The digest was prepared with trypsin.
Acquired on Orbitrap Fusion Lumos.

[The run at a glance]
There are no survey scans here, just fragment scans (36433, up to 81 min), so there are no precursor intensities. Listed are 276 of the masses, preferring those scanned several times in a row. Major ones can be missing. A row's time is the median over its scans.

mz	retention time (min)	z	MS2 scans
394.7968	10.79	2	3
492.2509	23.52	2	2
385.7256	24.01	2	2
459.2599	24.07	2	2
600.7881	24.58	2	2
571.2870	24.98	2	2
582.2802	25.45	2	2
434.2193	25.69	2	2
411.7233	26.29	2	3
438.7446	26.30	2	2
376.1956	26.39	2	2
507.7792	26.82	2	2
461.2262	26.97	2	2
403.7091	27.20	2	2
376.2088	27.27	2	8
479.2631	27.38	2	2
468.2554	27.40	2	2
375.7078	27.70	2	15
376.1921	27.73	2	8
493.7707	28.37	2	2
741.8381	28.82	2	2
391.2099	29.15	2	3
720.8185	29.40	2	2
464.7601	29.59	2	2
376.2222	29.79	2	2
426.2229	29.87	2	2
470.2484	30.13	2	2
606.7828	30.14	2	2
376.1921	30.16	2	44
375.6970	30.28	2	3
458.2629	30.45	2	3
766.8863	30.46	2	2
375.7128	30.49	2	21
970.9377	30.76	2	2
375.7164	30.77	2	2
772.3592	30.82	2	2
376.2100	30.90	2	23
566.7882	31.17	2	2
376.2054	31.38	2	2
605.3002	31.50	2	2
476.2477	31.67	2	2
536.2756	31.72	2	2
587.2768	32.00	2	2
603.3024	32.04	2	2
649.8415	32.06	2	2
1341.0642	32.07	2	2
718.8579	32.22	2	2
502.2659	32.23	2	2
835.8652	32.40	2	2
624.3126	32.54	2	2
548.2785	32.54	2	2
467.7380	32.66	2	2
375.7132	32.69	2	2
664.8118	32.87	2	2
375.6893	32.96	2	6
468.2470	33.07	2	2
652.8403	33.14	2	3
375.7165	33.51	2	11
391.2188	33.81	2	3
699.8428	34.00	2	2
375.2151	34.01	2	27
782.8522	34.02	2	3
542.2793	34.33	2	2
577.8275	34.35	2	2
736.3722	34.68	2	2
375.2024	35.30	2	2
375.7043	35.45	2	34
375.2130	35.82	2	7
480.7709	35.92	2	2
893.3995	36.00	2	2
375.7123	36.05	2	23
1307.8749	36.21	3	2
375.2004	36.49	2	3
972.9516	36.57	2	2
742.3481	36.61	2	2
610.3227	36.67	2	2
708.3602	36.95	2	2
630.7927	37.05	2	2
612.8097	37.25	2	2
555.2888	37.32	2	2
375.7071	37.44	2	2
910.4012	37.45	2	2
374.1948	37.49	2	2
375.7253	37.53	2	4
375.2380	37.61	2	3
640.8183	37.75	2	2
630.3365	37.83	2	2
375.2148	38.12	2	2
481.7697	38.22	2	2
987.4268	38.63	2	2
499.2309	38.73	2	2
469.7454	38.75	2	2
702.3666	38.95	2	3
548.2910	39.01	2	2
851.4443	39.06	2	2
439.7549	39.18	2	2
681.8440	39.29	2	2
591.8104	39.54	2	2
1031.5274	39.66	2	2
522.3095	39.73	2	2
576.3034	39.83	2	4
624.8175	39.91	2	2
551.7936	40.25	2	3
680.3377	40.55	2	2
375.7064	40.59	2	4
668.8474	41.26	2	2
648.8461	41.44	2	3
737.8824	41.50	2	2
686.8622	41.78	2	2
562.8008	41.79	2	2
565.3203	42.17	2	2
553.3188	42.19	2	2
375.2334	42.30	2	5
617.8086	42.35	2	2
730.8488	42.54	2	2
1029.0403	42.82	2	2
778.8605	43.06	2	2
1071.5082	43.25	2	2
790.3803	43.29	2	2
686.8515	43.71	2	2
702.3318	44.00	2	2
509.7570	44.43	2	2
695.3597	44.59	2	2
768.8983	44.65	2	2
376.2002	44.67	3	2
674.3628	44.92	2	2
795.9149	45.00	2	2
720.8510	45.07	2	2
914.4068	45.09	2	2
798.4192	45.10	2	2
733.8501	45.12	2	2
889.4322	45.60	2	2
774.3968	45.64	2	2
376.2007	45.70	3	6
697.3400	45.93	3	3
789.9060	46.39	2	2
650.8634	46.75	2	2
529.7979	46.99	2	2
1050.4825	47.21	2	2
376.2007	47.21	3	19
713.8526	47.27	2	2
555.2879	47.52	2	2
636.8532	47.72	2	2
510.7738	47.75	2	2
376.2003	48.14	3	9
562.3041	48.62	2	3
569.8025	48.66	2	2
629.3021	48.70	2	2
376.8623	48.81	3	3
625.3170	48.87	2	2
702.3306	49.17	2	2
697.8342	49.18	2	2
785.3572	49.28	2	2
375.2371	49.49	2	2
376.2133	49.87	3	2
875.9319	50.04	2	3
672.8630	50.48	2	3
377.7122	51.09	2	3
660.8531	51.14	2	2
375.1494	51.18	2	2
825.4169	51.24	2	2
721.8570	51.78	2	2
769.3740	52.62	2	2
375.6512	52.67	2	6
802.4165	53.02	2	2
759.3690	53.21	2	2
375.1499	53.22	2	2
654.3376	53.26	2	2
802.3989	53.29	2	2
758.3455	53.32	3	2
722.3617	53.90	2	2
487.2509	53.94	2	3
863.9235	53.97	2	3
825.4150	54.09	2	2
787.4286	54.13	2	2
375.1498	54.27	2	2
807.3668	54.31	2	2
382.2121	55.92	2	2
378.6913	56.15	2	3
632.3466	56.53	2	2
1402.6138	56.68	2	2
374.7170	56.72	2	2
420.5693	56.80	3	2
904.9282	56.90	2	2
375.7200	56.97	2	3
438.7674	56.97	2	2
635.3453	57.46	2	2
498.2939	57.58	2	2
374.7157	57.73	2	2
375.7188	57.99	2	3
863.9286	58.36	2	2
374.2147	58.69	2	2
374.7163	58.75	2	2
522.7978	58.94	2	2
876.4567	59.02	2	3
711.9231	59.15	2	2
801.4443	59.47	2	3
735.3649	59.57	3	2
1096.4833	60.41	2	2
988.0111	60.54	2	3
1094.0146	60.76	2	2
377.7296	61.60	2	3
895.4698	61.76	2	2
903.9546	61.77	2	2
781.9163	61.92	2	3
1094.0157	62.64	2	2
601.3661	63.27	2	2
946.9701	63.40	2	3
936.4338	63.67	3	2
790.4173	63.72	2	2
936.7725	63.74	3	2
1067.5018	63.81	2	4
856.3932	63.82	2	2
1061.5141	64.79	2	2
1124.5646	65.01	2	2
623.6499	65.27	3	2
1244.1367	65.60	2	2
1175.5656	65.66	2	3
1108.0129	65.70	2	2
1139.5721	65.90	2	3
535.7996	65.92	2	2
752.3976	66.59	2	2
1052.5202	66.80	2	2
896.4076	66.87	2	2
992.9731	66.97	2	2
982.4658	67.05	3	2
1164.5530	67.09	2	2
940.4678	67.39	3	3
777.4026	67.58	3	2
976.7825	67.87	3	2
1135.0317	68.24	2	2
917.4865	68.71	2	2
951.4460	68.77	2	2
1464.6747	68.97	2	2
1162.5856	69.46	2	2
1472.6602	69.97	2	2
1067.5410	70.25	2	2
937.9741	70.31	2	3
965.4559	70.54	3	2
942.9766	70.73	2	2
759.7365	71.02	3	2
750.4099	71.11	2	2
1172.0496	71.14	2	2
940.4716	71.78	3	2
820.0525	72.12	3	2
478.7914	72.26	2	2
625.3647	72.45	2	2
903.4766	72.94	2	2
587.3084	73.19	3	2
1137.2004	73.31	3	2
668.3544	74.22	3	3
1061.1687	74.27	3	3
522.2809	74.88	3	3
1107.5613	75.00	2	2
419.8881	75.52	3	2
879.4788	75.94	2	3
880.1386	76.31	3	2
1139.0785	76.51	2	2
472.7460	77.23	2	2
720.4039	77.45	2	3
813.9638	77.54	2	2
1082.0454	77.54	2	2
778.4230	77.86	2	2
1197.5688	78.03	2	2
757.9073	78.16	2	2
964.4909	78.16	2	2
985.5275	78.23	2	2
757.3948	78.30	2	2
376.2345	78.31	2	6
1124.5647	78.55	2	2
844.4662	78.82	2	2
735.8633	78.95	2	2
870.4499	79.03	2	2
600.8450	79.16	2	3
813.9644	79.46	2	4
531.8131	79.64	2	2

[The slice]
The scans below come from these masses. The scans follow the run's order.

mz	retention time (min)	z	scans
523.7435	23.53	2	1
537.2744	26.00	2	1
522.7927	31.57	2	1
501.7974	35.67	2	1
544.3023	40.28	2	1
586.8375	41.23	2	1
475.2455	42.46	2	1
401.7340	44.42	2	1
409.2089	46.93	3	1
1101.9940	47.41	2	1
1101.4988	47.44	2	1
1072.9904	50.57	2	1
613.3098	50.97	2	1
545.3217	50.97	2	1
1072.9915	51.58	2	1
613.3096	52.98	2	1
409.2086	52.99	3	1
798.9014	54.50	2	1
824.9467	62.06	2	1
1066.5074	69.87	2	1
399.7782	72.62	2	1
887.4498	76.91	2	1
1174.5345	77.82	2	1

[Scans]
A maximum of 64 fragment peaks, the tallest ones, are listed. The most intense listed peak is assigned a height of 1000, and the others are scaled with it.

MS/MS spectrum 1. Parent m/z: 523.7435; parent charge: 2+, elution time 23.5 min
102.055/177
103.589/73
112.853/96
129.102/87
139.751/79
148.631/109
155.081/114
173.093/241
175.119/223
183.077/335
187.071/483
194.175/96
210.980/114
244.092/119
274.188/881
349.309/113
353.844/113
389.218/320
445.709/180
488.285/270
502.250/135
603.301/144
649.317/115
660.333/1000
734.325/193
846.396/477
Shortlist:
1) EAGEGDVDVR	99%
What each peak is: a1 102.055; a2 173.093; y1 175.119; b2-H2O 183.077; int GE 187.071; int GEG 244.092; y2 274.188; y3 389.218; y4 488.285; y5 603.301; y6 660.333; y8 846.396

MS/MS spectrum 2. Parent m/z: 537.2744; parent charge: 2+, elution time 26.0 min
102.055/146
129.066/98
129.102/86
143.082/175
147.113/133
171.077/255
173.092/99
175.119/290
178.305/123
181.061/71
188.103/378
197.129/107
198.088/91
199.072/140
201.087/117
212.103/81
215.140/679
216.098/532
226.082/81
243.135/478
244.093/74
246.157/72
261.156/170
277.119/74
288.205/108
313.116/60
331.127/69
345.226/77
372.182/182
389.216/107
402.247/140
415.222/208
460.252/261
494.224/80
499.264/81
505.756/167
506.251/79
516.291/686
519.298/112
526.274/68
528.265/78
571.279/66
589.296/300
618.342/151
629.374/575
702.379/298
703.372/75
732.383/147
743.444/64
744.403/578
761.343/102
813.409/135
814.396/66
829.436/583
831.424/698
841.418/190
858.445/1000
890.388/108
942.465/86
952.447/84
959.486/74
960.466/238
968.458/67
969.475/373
Shortlist:
1) LEELEAQGGK	90%
What each peak is: Imm-E 102.055; y1-H2O 129.102; y1 147.113; a2 215.140; b2 243.135; y3 261.156; y4 389.216; y5 460.252; y6 589.296; y7 702.379; y8-NH3 814.396; y8 831.424; y9 960.466

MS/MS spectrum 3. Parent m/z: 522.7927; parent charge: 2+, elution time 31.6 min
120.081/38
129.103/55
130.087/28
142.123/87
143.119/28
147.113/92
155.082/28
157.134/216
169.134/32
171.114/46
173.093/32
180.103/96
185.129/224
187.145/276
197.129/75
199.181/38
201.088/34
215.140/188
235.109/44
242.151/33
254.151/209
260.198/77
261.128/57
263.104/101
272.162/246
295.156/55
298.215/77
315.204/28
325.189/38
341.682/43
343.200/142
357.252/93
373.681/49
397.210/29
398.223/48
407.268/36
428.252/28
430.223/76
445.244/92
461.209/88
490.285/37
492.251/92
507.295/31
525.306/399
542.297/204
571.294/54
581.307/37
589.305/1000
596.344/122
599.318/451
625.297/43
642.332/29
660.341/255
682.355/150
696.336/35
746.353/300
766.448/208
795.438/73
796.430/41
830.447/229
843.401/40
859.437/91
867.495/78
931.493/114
Shortlist:
1) ISALAPPTM[Oxidation]K	98%
What each peak is: y1-H2O 129.103; y1-NH3 130.087; y1 147.113; b3-H2O 254.151; b3 272.162; y5²⁺ 295.156; int SALA 343.200; y4-CH4SO 428.252; y4 492.251; y5-CH4SO 525.306; y5-H2O 571.294; y5 589.305; y6-CH4SO 596.344; y6-H2O 642.332; y6 660.341; y9-CH4SO 867.495; y9 931.493

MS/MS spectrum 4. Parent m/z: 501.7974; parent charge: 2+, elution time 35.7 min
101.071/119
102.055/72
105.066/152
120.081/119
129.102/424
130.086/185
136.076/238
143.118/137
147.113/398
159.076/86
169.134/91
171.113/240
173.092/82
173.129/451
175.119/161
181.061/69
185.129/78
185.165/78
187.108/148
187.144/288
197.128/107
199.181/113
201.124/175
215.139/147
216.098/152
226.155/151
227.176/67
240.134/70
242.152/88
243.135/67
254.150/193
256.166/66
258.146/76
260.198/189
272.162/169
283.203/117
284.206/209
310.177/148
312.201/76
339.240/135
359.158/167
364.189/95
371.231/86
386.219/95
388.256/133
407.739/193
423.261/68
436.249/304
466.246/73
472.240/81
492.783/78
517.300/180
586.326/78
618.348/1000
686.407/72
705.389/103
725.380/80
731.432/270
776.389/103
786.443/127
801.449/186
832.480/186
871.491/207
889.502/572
Shortlist:
1) LGTITEQLK	99%
What each peak is: Imm-Q 101.071; Imm-E 102.055; y1-H2O 129.102; y1-NH3 130.086; a2 143.118; y1 147.113; int GT 159.076; b2 171.113; int TI-CO 187.144; int TI-H2O 197.128; int TI 215.139; int QL 242.152; b3-H2O 254.150; y2 260.198; b3 272.162; int TEQ 359.158; y3-NH3 371.231; y3 388.256; y7-H2O²⁺ 407.739; y8-H2O²⁺ 436.249; int ITEQ 472.240; y4 517.300; y5 618.348; b7-H2O 725.380; y6 731.432; y7 832.480; y8-H2O 871.491; y8 889.502

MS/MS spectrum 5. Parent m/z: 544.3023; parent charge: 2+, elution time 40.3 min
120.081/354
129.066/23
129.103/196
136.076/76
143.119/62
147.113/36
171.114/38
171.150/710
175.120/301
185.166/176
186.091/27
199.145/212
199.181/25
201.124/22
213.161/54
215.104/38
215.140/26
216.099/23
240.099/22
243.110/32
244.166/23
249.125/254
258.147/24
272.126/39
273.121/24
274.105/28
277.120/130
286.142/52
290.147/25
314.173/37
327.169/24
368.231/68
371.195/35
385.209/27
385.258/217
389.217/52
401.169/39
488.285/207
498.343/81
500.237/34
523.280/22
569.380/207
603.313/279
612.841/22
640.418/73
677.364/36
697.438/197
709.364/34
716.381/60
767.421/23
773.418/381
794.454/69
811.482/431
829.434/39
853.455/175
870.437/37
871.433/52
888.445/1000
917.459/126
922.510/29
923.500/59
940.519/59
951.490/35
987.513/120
Shortlist:
1) FENGAAIPIR	99%
What each peak is: Imm-F 120.081; y1 175.120; int NGA 243.110; a2 249.125; b2 277.120; y3-NH3 368.231; y3 385.258; y4 498.343; y5 569.380; y6 640.418; y7 697.438; y8-NH3 794.454; y8 811.482; y9-H2O 922.510; y9-NH3 923.500; y9 940.519

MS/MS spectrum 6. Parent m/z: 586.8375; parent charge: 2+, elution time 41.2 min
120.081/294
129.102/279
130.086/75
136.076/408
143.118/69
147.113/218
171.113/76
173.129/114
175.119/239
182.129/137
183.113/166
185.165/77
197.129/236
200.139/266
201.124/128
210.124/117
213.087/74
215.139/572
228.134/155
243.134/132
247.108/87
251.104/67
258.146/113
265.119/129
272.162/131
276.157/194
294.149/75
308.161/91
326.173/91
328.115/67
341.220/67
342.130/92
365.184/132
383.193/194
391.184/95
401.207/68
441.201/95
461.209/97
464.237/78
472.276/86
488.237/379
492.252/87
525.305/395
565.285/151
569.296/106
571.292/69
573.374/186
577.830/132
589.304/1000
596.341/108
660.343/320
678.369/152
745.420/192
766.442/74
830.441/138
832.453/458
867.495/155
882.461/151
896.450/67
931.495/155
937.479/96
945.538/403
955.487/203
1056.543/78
Shortlist:
1) QVLSGDSVVIR	99%
What each peak is: y1 175.119; a2 200.139; b2-H2O 210.124; b2 228.134; b3 341.220; y5 573.374; prec-H2O²⁺ 577.830; y7 745.420; y8 832.453; y9 945.538

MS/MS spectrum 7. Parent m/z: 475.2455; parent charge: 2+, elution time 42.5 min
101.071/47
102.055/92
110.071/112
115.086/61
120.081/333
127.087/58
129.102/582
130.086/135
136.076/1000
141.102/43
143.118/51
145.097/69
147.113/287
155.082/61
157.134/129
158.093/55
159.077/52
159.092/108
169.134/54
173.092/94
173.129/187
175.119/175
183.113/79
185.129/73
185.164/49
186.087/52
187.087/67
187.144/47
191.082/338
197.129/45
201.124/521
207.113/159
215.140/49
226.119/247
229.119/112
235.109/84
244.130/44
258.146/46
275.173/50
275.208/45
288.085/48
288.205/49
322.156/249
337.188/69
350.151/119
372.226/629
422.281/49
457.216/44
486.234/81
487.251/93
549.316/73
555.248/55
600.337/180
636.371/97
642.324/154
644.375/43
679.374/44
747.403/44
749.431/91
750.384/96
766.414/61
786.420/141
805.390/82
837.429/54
Shortlist:
1) YWLDPQK	99%
What each peak is: Imm-Q 101.071; y1-H2O 129.102; y1-NH3 130.086; Imm-Y 136.076; y1 147.113; Imm-W 159.092; y4²⁺ 244.130; y2-NH3 258.146; y2 275.173; a2 322.156; b2 350.151; y3 372.226; y4 487.251; y5 600.337; y6 786.420

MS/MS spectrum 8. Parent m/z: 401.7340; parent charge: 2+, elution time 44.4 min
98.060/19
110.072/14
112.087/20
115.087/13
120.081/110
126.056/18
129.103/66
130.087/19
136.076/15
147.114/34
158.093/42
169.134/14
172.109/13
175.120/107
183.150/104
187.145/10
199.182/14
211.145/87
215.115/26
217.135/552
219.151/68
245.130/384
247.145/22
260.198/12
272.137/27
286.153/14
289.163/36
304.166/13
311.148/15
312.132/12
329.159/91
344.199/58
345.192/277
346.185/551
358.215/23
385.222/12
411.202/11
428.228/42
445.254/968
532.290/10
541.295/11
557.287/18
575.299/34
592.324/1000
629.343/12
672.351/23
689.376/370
Shortlist:
1) KAASRNR	55%
What each peak is: Imm-R-NH3 112.087; y1-NH3 158.093; y1 175.120; y2-NH3 272.137; y2 289.163; b4 358.215; y3-NH3 428.228; y3 445.254; y4 532.290

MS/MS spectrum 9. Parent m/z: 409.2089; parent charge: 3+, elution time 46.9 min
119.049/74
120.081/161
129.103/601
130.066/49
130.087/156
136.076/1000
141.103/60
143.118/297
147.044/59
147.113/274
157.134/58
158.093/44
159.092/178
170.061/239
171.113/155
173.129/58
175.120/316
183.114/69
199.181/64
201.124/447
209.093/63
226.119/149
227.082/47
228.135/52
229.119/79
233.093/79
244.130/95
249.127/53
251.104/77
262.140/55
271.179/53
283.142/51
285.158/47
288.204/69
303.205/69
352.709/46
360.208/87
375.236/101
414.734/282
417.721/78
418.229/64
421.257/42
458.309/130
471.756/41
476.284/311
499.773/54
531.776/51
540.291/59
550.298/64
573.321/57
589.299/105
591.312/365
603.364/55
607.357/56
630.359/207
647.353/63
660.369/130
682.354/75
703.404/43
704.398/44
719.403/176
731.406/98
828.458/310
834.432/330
Shortlist: none found

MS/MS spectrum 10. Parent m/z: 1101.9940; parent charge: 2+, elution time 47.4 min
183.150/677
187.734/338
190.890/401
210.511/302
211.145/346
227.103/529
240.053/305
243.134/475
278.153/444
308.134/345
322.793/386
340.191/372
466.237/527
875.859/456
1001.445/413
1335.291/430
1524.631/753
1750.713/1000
Shortlist:
1) IEPLPEYEC[Carbamidomethyl]AAYGQ[Deamidated]DQYR	70%
2) IEPLPEYEC[Carbamidomethyl]AAYGQDQ[Deamidated]YR	10%
What each peak is for the leading candidate: int PL-CO 183.150; int PL 211.145; int EP 227.103; b2 243.134; b3 340.191; y3 466.237; y14²⁺ 875.859; y8 1001.445; y12 1524.631; y14 1750.713

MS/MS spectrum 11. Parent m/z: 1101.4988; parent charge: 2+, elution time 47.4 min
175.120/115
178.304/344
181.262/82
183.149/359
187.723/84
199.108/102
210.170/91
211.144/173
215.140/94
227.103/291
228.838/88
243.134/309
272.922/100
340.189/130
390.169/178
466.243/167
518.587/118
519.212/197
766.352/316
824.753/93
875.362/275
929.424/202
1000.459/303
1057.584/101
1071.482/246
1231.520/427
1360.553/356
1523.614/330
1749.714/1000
Shortlist:
1) IEPLPEYEC[Carbamidomethyl]AAYGQDQYR	99%
What each peak is: y1 175.120; int PL-CO 183.149; int EP-CO 199.108; int PL 211.144; a2 215.140; int EP 227.103; b2 243.134; b3 340.189; int PEY 390.169; y3 466.243; int PEYE 519.212; y6 766.352; y14²⁺ 875.362; y7 929.424; y8 1000.459; y9 1071.482; y10 1231.520; y11 1360.553; y12 1523.614; y14 1749.714

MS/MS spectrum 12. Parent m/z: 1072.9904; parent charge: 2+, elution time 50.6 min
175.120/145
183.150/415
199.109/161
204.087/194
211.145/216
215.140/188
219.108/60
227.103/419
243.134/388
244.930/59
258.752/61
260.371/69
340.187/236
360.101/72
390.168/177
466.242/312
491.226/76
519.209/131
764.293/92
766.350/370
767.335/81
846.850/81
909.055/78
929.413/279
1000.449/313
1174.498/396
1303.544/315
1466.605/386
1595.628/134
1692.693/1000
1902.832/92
Against scan 11, the neutral mass is about 57.02 Da lighter. Shared peaks include that scan's b2, b3, y1, y3, y6, y7 and y8. Shifted by that mass, divided by the ion's charge: that scan's y10 to 1174.498, y11 to 1303.544, y12 to 1466.605, y14 to 1692.693, y14²⁺ to 846.850.
Shortlist:
1) IEPLPEYECAAYGQDQYR	99%
What each peak is: y1 175.120; int PL-CO 183.150; int EP-CO 199.109; int PL 211.145; a2 215.140; int EP 227.103; b2 243.134; b3 340.187; int PEY 390.168; y3 466.242; int PEYE 519.209; y6 766.350; y14²⁺ 846.850; y7 929.413; y8 1000.449; y10 1174.498; y11 1303.544; y12 1466.605; y14 1692.693; y16 1902.832

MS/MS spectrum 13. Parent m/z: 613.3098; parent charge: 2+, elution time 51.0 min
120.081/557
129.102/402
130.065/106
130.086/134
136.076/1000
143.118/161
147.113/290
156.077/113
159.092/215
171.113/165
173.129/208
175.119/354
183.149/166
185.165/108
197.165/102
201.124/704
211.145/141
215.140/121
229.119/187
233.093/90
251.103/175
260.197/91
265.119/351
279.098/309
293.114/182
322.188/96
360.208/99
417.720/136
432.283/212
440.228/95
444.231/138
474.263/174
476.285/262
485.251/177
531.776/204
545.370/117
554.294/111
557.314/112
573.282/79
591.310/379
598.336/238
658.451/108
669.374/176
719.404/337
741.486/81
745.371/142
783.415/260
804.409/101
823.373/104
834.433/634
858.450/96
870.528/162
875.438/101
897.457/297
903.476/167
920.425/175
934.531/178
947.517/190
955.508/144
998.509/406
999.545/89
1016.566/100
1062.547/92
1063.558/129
Shortlist: unknown

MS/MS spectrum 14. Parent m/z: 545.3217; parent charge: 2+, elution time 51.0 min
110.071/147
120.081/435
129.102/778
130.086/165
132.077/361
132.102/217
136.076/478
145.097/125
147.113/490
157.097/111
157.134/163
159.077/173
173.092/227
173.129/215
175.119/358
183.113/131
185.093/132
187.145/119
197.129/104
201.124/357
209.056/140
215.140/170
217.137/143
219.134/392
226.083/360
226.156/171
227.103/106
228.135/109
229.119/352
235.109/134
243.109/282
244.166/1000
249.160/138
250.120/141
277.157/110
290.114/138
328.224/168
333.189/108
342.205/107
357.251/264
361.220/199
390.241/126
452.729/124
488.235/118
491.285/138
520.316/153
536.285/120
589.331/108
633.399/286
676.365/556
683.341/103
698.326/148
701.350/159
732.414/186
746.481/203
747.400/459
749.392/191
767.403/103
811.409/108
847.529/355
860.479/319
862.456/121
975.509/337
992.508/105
Shortlist:
1) NQTILYLPK	99%
What each peak is: y1-H2O 129.102; y1-NH3 130.086; Imm-Y 136.076; y1 147.113; b2-NH3 226.083; y2-H2O 226.156; b2 243.109; y2 244.166; int TIL 328.224; y3 357.251; int ILY 390.241; int TILY 491.285; y4 520.316; y5 633.399; y6 746.481; y7 847.529

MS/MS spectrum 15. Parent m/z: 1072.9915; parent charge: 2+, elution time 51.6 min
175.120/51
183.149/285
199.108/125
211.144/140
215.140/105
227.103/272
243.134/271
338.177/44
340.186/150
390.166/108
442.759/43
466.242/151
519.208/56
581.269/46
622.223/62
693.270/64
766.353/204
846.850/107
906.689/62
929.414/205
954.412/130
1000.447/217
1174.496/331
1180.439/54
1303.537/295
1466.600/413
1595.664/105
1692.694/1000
Same precursor as scan 12. The peaks in common include scan 12's y6, y7, y8, y10, y11, y12, y14 and y14²⁺.
Shortlist:
1) IEPLPEYECAAYGQDQYR	99%
What each peak is: y1 175.120; int PL-CO 183.149; int EP-CO 199.108; int PL 211.144; a2 215.140; int EP 227.103; b2 243.134; b3 340.186; int PEY 390.166; y3 466.242; int PEYE 519.208; y4 581.269; int PEYEC 622.223; y6 766.353; y14²⁺ 846.850; y7 929.414; y8 1000.447; y10 1174.496; y11 1303.537; y12 1466.600; y14 1692.694

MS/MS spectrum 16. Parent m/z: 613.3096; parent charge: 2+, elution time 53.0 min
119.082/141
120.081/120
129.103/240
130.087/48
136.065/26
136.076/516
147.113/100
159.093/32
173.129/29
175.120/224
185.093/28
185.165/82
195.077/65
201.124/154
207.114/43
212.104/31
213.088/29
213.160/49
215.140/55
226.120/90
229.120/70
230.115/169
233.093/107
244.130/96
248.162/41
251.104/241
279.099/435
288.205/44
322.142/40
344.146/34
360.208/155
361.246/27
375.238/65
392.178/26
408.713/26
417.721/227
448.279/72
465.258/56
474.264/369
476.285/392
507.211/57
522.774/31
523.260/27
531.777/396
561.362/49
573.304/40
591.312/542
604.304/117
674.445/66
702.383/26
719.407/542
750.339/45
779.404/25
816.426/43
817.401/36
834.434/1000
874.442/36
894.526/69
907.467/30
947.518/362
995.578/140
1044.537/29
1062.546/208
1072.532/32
Shortlist: no reliable match

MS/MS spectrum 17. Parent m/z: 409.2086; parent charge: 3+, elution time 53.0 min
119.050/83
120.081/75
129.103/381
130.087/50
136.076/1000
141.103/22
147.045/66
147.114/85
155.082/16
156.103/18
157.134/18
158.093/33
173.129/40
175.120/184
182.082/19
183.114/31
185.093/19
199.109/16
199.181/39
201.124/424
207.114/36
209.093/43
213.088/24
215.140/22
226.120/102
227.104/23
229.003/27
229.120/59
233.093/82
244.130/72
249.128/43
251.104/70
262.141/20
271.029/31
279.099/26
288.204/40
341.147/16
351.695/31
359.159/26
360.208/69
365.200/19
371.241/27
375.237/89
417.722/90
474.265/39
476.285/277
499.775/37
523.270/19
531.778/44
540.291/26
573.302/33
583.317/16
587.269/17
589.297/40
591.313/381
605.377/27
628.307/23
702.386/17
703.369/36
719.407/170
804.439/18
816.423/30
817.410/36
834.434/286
Shortlist: not identified

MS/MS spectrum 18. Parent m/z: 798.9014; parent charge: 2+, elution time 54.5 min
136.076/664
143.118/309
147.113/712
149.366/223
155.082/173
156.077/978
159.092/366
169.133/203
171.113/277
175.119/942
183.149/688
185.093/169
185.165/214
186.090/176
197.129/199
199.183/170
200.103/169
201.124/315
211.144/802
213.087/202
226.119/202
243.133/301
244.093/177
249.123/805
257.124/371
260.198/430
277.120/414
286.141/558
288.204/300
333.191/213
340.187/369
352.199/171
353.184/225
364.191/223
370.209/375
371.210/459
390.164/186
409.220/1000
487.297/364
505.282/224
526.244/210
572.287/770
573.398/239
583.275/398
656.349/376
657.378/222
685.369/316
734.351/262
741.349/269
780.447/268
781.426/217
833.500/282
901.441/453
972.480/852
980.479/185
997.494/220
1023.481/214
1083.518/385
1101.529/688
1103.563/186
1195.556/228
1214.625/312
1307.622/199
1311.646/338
Shortlist:
1) IGDPLEADTLYGPVH	99%
What each peak is: Imm-Y 136.076; a2 143.118; y1 156.077; b2 171.113; b3 286.141; int PLE 340.187; y3 352.199; y4 409.220; y5 572.287; y6 685.369; y8 901.441; y9 972.480; y10-H2O 1083.518; y10 1101.529; y12 1311.646

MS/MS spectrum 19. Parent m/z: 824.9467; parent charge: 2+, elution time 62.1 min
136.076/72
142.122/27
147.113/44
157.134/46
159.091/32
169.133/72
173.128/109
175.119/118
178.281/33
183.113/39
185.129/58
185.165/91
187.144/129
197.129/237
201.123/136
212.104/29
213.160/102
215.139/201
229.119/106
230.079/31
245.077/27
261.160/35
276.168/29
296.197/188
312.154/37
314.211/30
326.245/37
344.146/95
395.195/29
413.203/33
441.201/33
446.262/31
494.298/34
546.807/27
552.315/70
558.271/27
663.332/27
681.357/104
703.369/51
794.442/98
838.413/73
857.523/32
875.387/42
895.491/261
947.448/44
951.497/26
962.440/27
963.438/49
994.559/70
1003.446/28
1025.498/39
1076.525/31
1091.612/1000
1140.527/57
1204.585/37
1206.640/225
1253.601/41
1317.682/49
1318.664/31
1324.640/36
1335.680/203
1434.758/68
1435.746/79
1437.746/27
Shortlist:
1) LTVEDPVTVE[Methyl]YITR	40%
What each peak is: Imm-Y 136.076; int TV-CO 173.128; y1 175.119; int TV-H2O 183.113; a2 187.144; b2-H2O 197.129; int TV 201.123; b2 215.139; int VE 229.119; int ED 245.077; y2 276.168; b3-H2O 296.197; int DPV 312.154; b3 314.211; int VED 344.146; int DPVT 413.203; int VEDP 441.201; y4 552.315; int PVTVE[Methyl]Y 703.369; y6 794.442; y7 895.491; y8 994.559; y9 1091.612; y10 1206.640; y11-H2O 1317.682; y11-NH3 1318.664; y11 1335.680; y12 1434.758

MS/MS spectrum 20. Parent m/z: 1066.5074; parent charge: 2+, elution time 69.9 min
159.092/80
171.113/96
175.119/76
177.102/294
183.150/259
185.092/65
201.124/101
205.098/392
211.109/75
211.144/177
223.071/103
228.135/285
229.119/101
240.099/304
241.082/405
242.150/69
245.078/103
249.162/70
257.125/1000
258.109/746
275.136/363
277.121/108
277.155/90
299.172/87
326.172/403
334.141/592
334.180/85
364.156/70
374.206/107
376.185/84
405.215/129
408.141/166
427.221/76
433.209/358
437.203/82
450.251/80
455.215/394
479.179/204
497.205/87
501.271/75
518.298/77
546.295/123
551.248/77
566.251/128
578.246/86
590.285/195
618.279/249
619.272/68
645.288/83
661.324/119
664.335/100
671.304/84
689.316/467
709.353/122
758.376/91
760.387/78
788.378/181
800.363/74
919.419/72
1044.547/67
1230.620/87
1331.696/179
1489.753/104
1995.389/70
Shortlist:
1) GFEVLYMTEPIDEYAVQQ	90%
What each peak is: a2 177.102; b2 205.098; y2-H2O 257.125; y2-NH3 258.109; y2 275.136; int AVQ 299.172; int PID 326.172; b3 334.141; int YAV 334.180; y3 374.206; int FEV 376.185; a4 405.215; int DEY 408.141; b4 433.209; int EPID 455.215; int DEYA 479.179; a5 518.298; b5 546.295; int PIDEY 618.279; int PIDEYA 689.316; b6 709.353

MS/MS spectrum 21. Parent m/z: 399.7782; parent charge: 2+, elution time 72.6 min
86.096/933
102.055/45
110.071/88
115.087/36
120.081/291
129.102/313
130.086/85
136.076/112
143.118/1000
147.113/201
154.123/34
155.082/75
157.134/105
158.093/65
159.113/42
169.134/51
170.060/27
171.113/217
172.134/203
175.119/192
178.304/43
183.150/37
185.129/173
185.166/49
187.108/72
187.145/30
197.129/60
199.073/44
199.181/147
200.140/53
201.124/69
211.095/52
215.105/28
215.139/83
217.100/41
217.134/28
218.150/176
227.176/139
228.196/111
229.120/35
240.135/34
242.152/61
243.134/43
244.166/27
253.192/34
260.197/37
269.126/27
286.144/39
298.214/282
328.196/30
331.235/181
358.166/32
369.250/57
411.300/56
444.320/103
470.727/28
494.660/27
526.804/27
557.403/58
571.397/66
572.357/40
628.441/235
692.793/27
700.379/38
Shortlist:
1) GIALILAK	95%
What each peak is: Imm-L/I 86.096; y1-H2O 129.102; y1-NH3 130.086; a2 143.118; y1 147.113; int IA-CO 157.134; b2 171.113; int IA 185.129; int LI-CO 199.181; y2-H2O 200.140; y2-NH3 201.124; y2 218.150; int LI 227.176; b3 242.152; int IAL 298.214; y3 331.235; int IALI 411.300; y4 444.320; y5 557.403; y6 628.441

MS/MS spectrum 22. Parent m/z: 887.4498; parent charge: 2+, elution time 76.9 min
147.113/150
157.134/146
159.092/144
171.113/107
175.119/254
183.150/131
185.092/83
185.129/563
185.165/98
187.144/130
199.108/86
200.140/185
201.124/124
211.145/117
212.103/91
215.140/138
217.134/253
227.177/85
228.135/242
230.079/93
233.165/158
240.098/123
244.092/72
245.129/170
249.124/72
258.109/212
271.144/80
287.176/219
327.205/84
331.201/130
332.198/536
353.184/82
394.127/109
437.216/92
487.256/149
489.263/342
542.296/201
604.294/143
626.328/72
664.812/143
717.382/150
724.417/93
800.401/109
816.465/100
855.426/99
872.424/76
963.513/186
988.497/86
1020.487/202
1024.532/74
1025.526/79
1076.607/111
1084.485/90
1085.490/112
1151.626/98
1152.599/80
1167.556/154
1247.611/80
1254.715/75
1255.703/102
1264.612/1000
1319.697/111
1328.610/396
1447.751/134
Shortlist:
1) IAFLPFGYM[Oxidation]IDQWR with an M+1 precursor	99%
What each peak is: a2 157.134; Imm-W 159.092; y1 175.119; b2 185.129; b3 332.198; y3 489.263; y4 604.294; y10²⁺ 664.812; y5 717.382; y8-CH4SO 1020.487; y8 1084.485; y8+i 1085.490; y9-CH4SO 1167.556; y10-CH4SO 1264.612; y10 1328.610

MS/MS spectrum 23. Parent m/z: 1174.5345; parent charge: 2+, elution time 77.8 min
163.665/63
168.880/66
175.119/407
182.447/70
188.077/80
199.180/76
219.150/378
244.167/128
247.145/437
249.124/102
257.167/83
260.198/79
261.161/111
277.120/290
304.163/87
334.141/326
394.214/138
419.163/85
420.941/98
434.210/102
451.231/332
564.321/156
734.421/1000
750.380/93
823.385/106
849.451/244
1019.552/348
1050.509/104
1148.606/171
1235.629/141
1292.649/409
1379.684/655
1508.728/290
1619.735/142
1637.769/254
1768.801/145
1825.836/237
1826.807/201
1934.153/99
Shortlist:
1) FVFEGMEESGSEGLDDLIFAR	90%
What each peak is: y1 175.119; a2 219.150; b2 247.145; int FE-CO 249.124; int IF 261.161; int FE 277.120; int FEG 334.141; b3 394.214; y6 734.421; y7 849.451; y9 1019.552; y10 1148.606; y11 1235.629; y12 1292.649; y13 1379.684; y14 1508.728; y15 1637.769; y16 1768.801; y17 1825.836

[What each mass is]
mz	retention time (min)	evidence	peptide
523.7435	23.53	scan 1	EAGEGDVDVR
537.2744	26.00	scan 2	LEELEAQGGK
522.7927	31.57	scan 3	ISALAPPTM[Oxidation]K
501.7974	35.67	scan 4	LGTITEQLK
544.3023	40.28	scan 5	FENGAAIPIR
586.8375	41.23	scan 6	QVLSGDSVVIR
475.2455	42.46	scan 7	YWLDPQK
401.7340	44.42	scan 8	KAASRNR (uncertain)
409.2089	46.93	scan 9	no label
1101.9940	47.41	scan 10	IEPLPEYEC[Carbamidomethyl]AAYGQ[Deamidated]DQYR (uncertain)
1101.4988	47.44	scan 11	IEPLPEYEC[Carbamidomethyl]AAYGQDQYR
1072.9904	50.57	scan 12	IEPLPEYECAAYGQDQYR
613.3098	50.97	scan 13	no label
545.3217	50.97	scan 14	NQTILYLPK
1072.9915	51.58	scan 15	IEPLPEYECAAYGQDQYR
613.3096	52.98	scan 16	no label
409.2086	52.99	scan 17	no label
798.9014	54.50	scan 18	IGDPLEADTLYGPVH
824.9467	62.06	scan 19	LTVEDPVTVE[Methyl]YITR (only a guess)
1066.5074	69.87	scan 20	GFEVLYMTEPIDEYAVQQ
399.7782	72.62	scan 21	GIALILAK
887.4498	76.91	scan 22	IAFLPFGYM[Oxidation]IDQWR with an M+1 precursor
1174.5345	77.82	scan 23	FVFEGMEESGSEGLDDLIFAR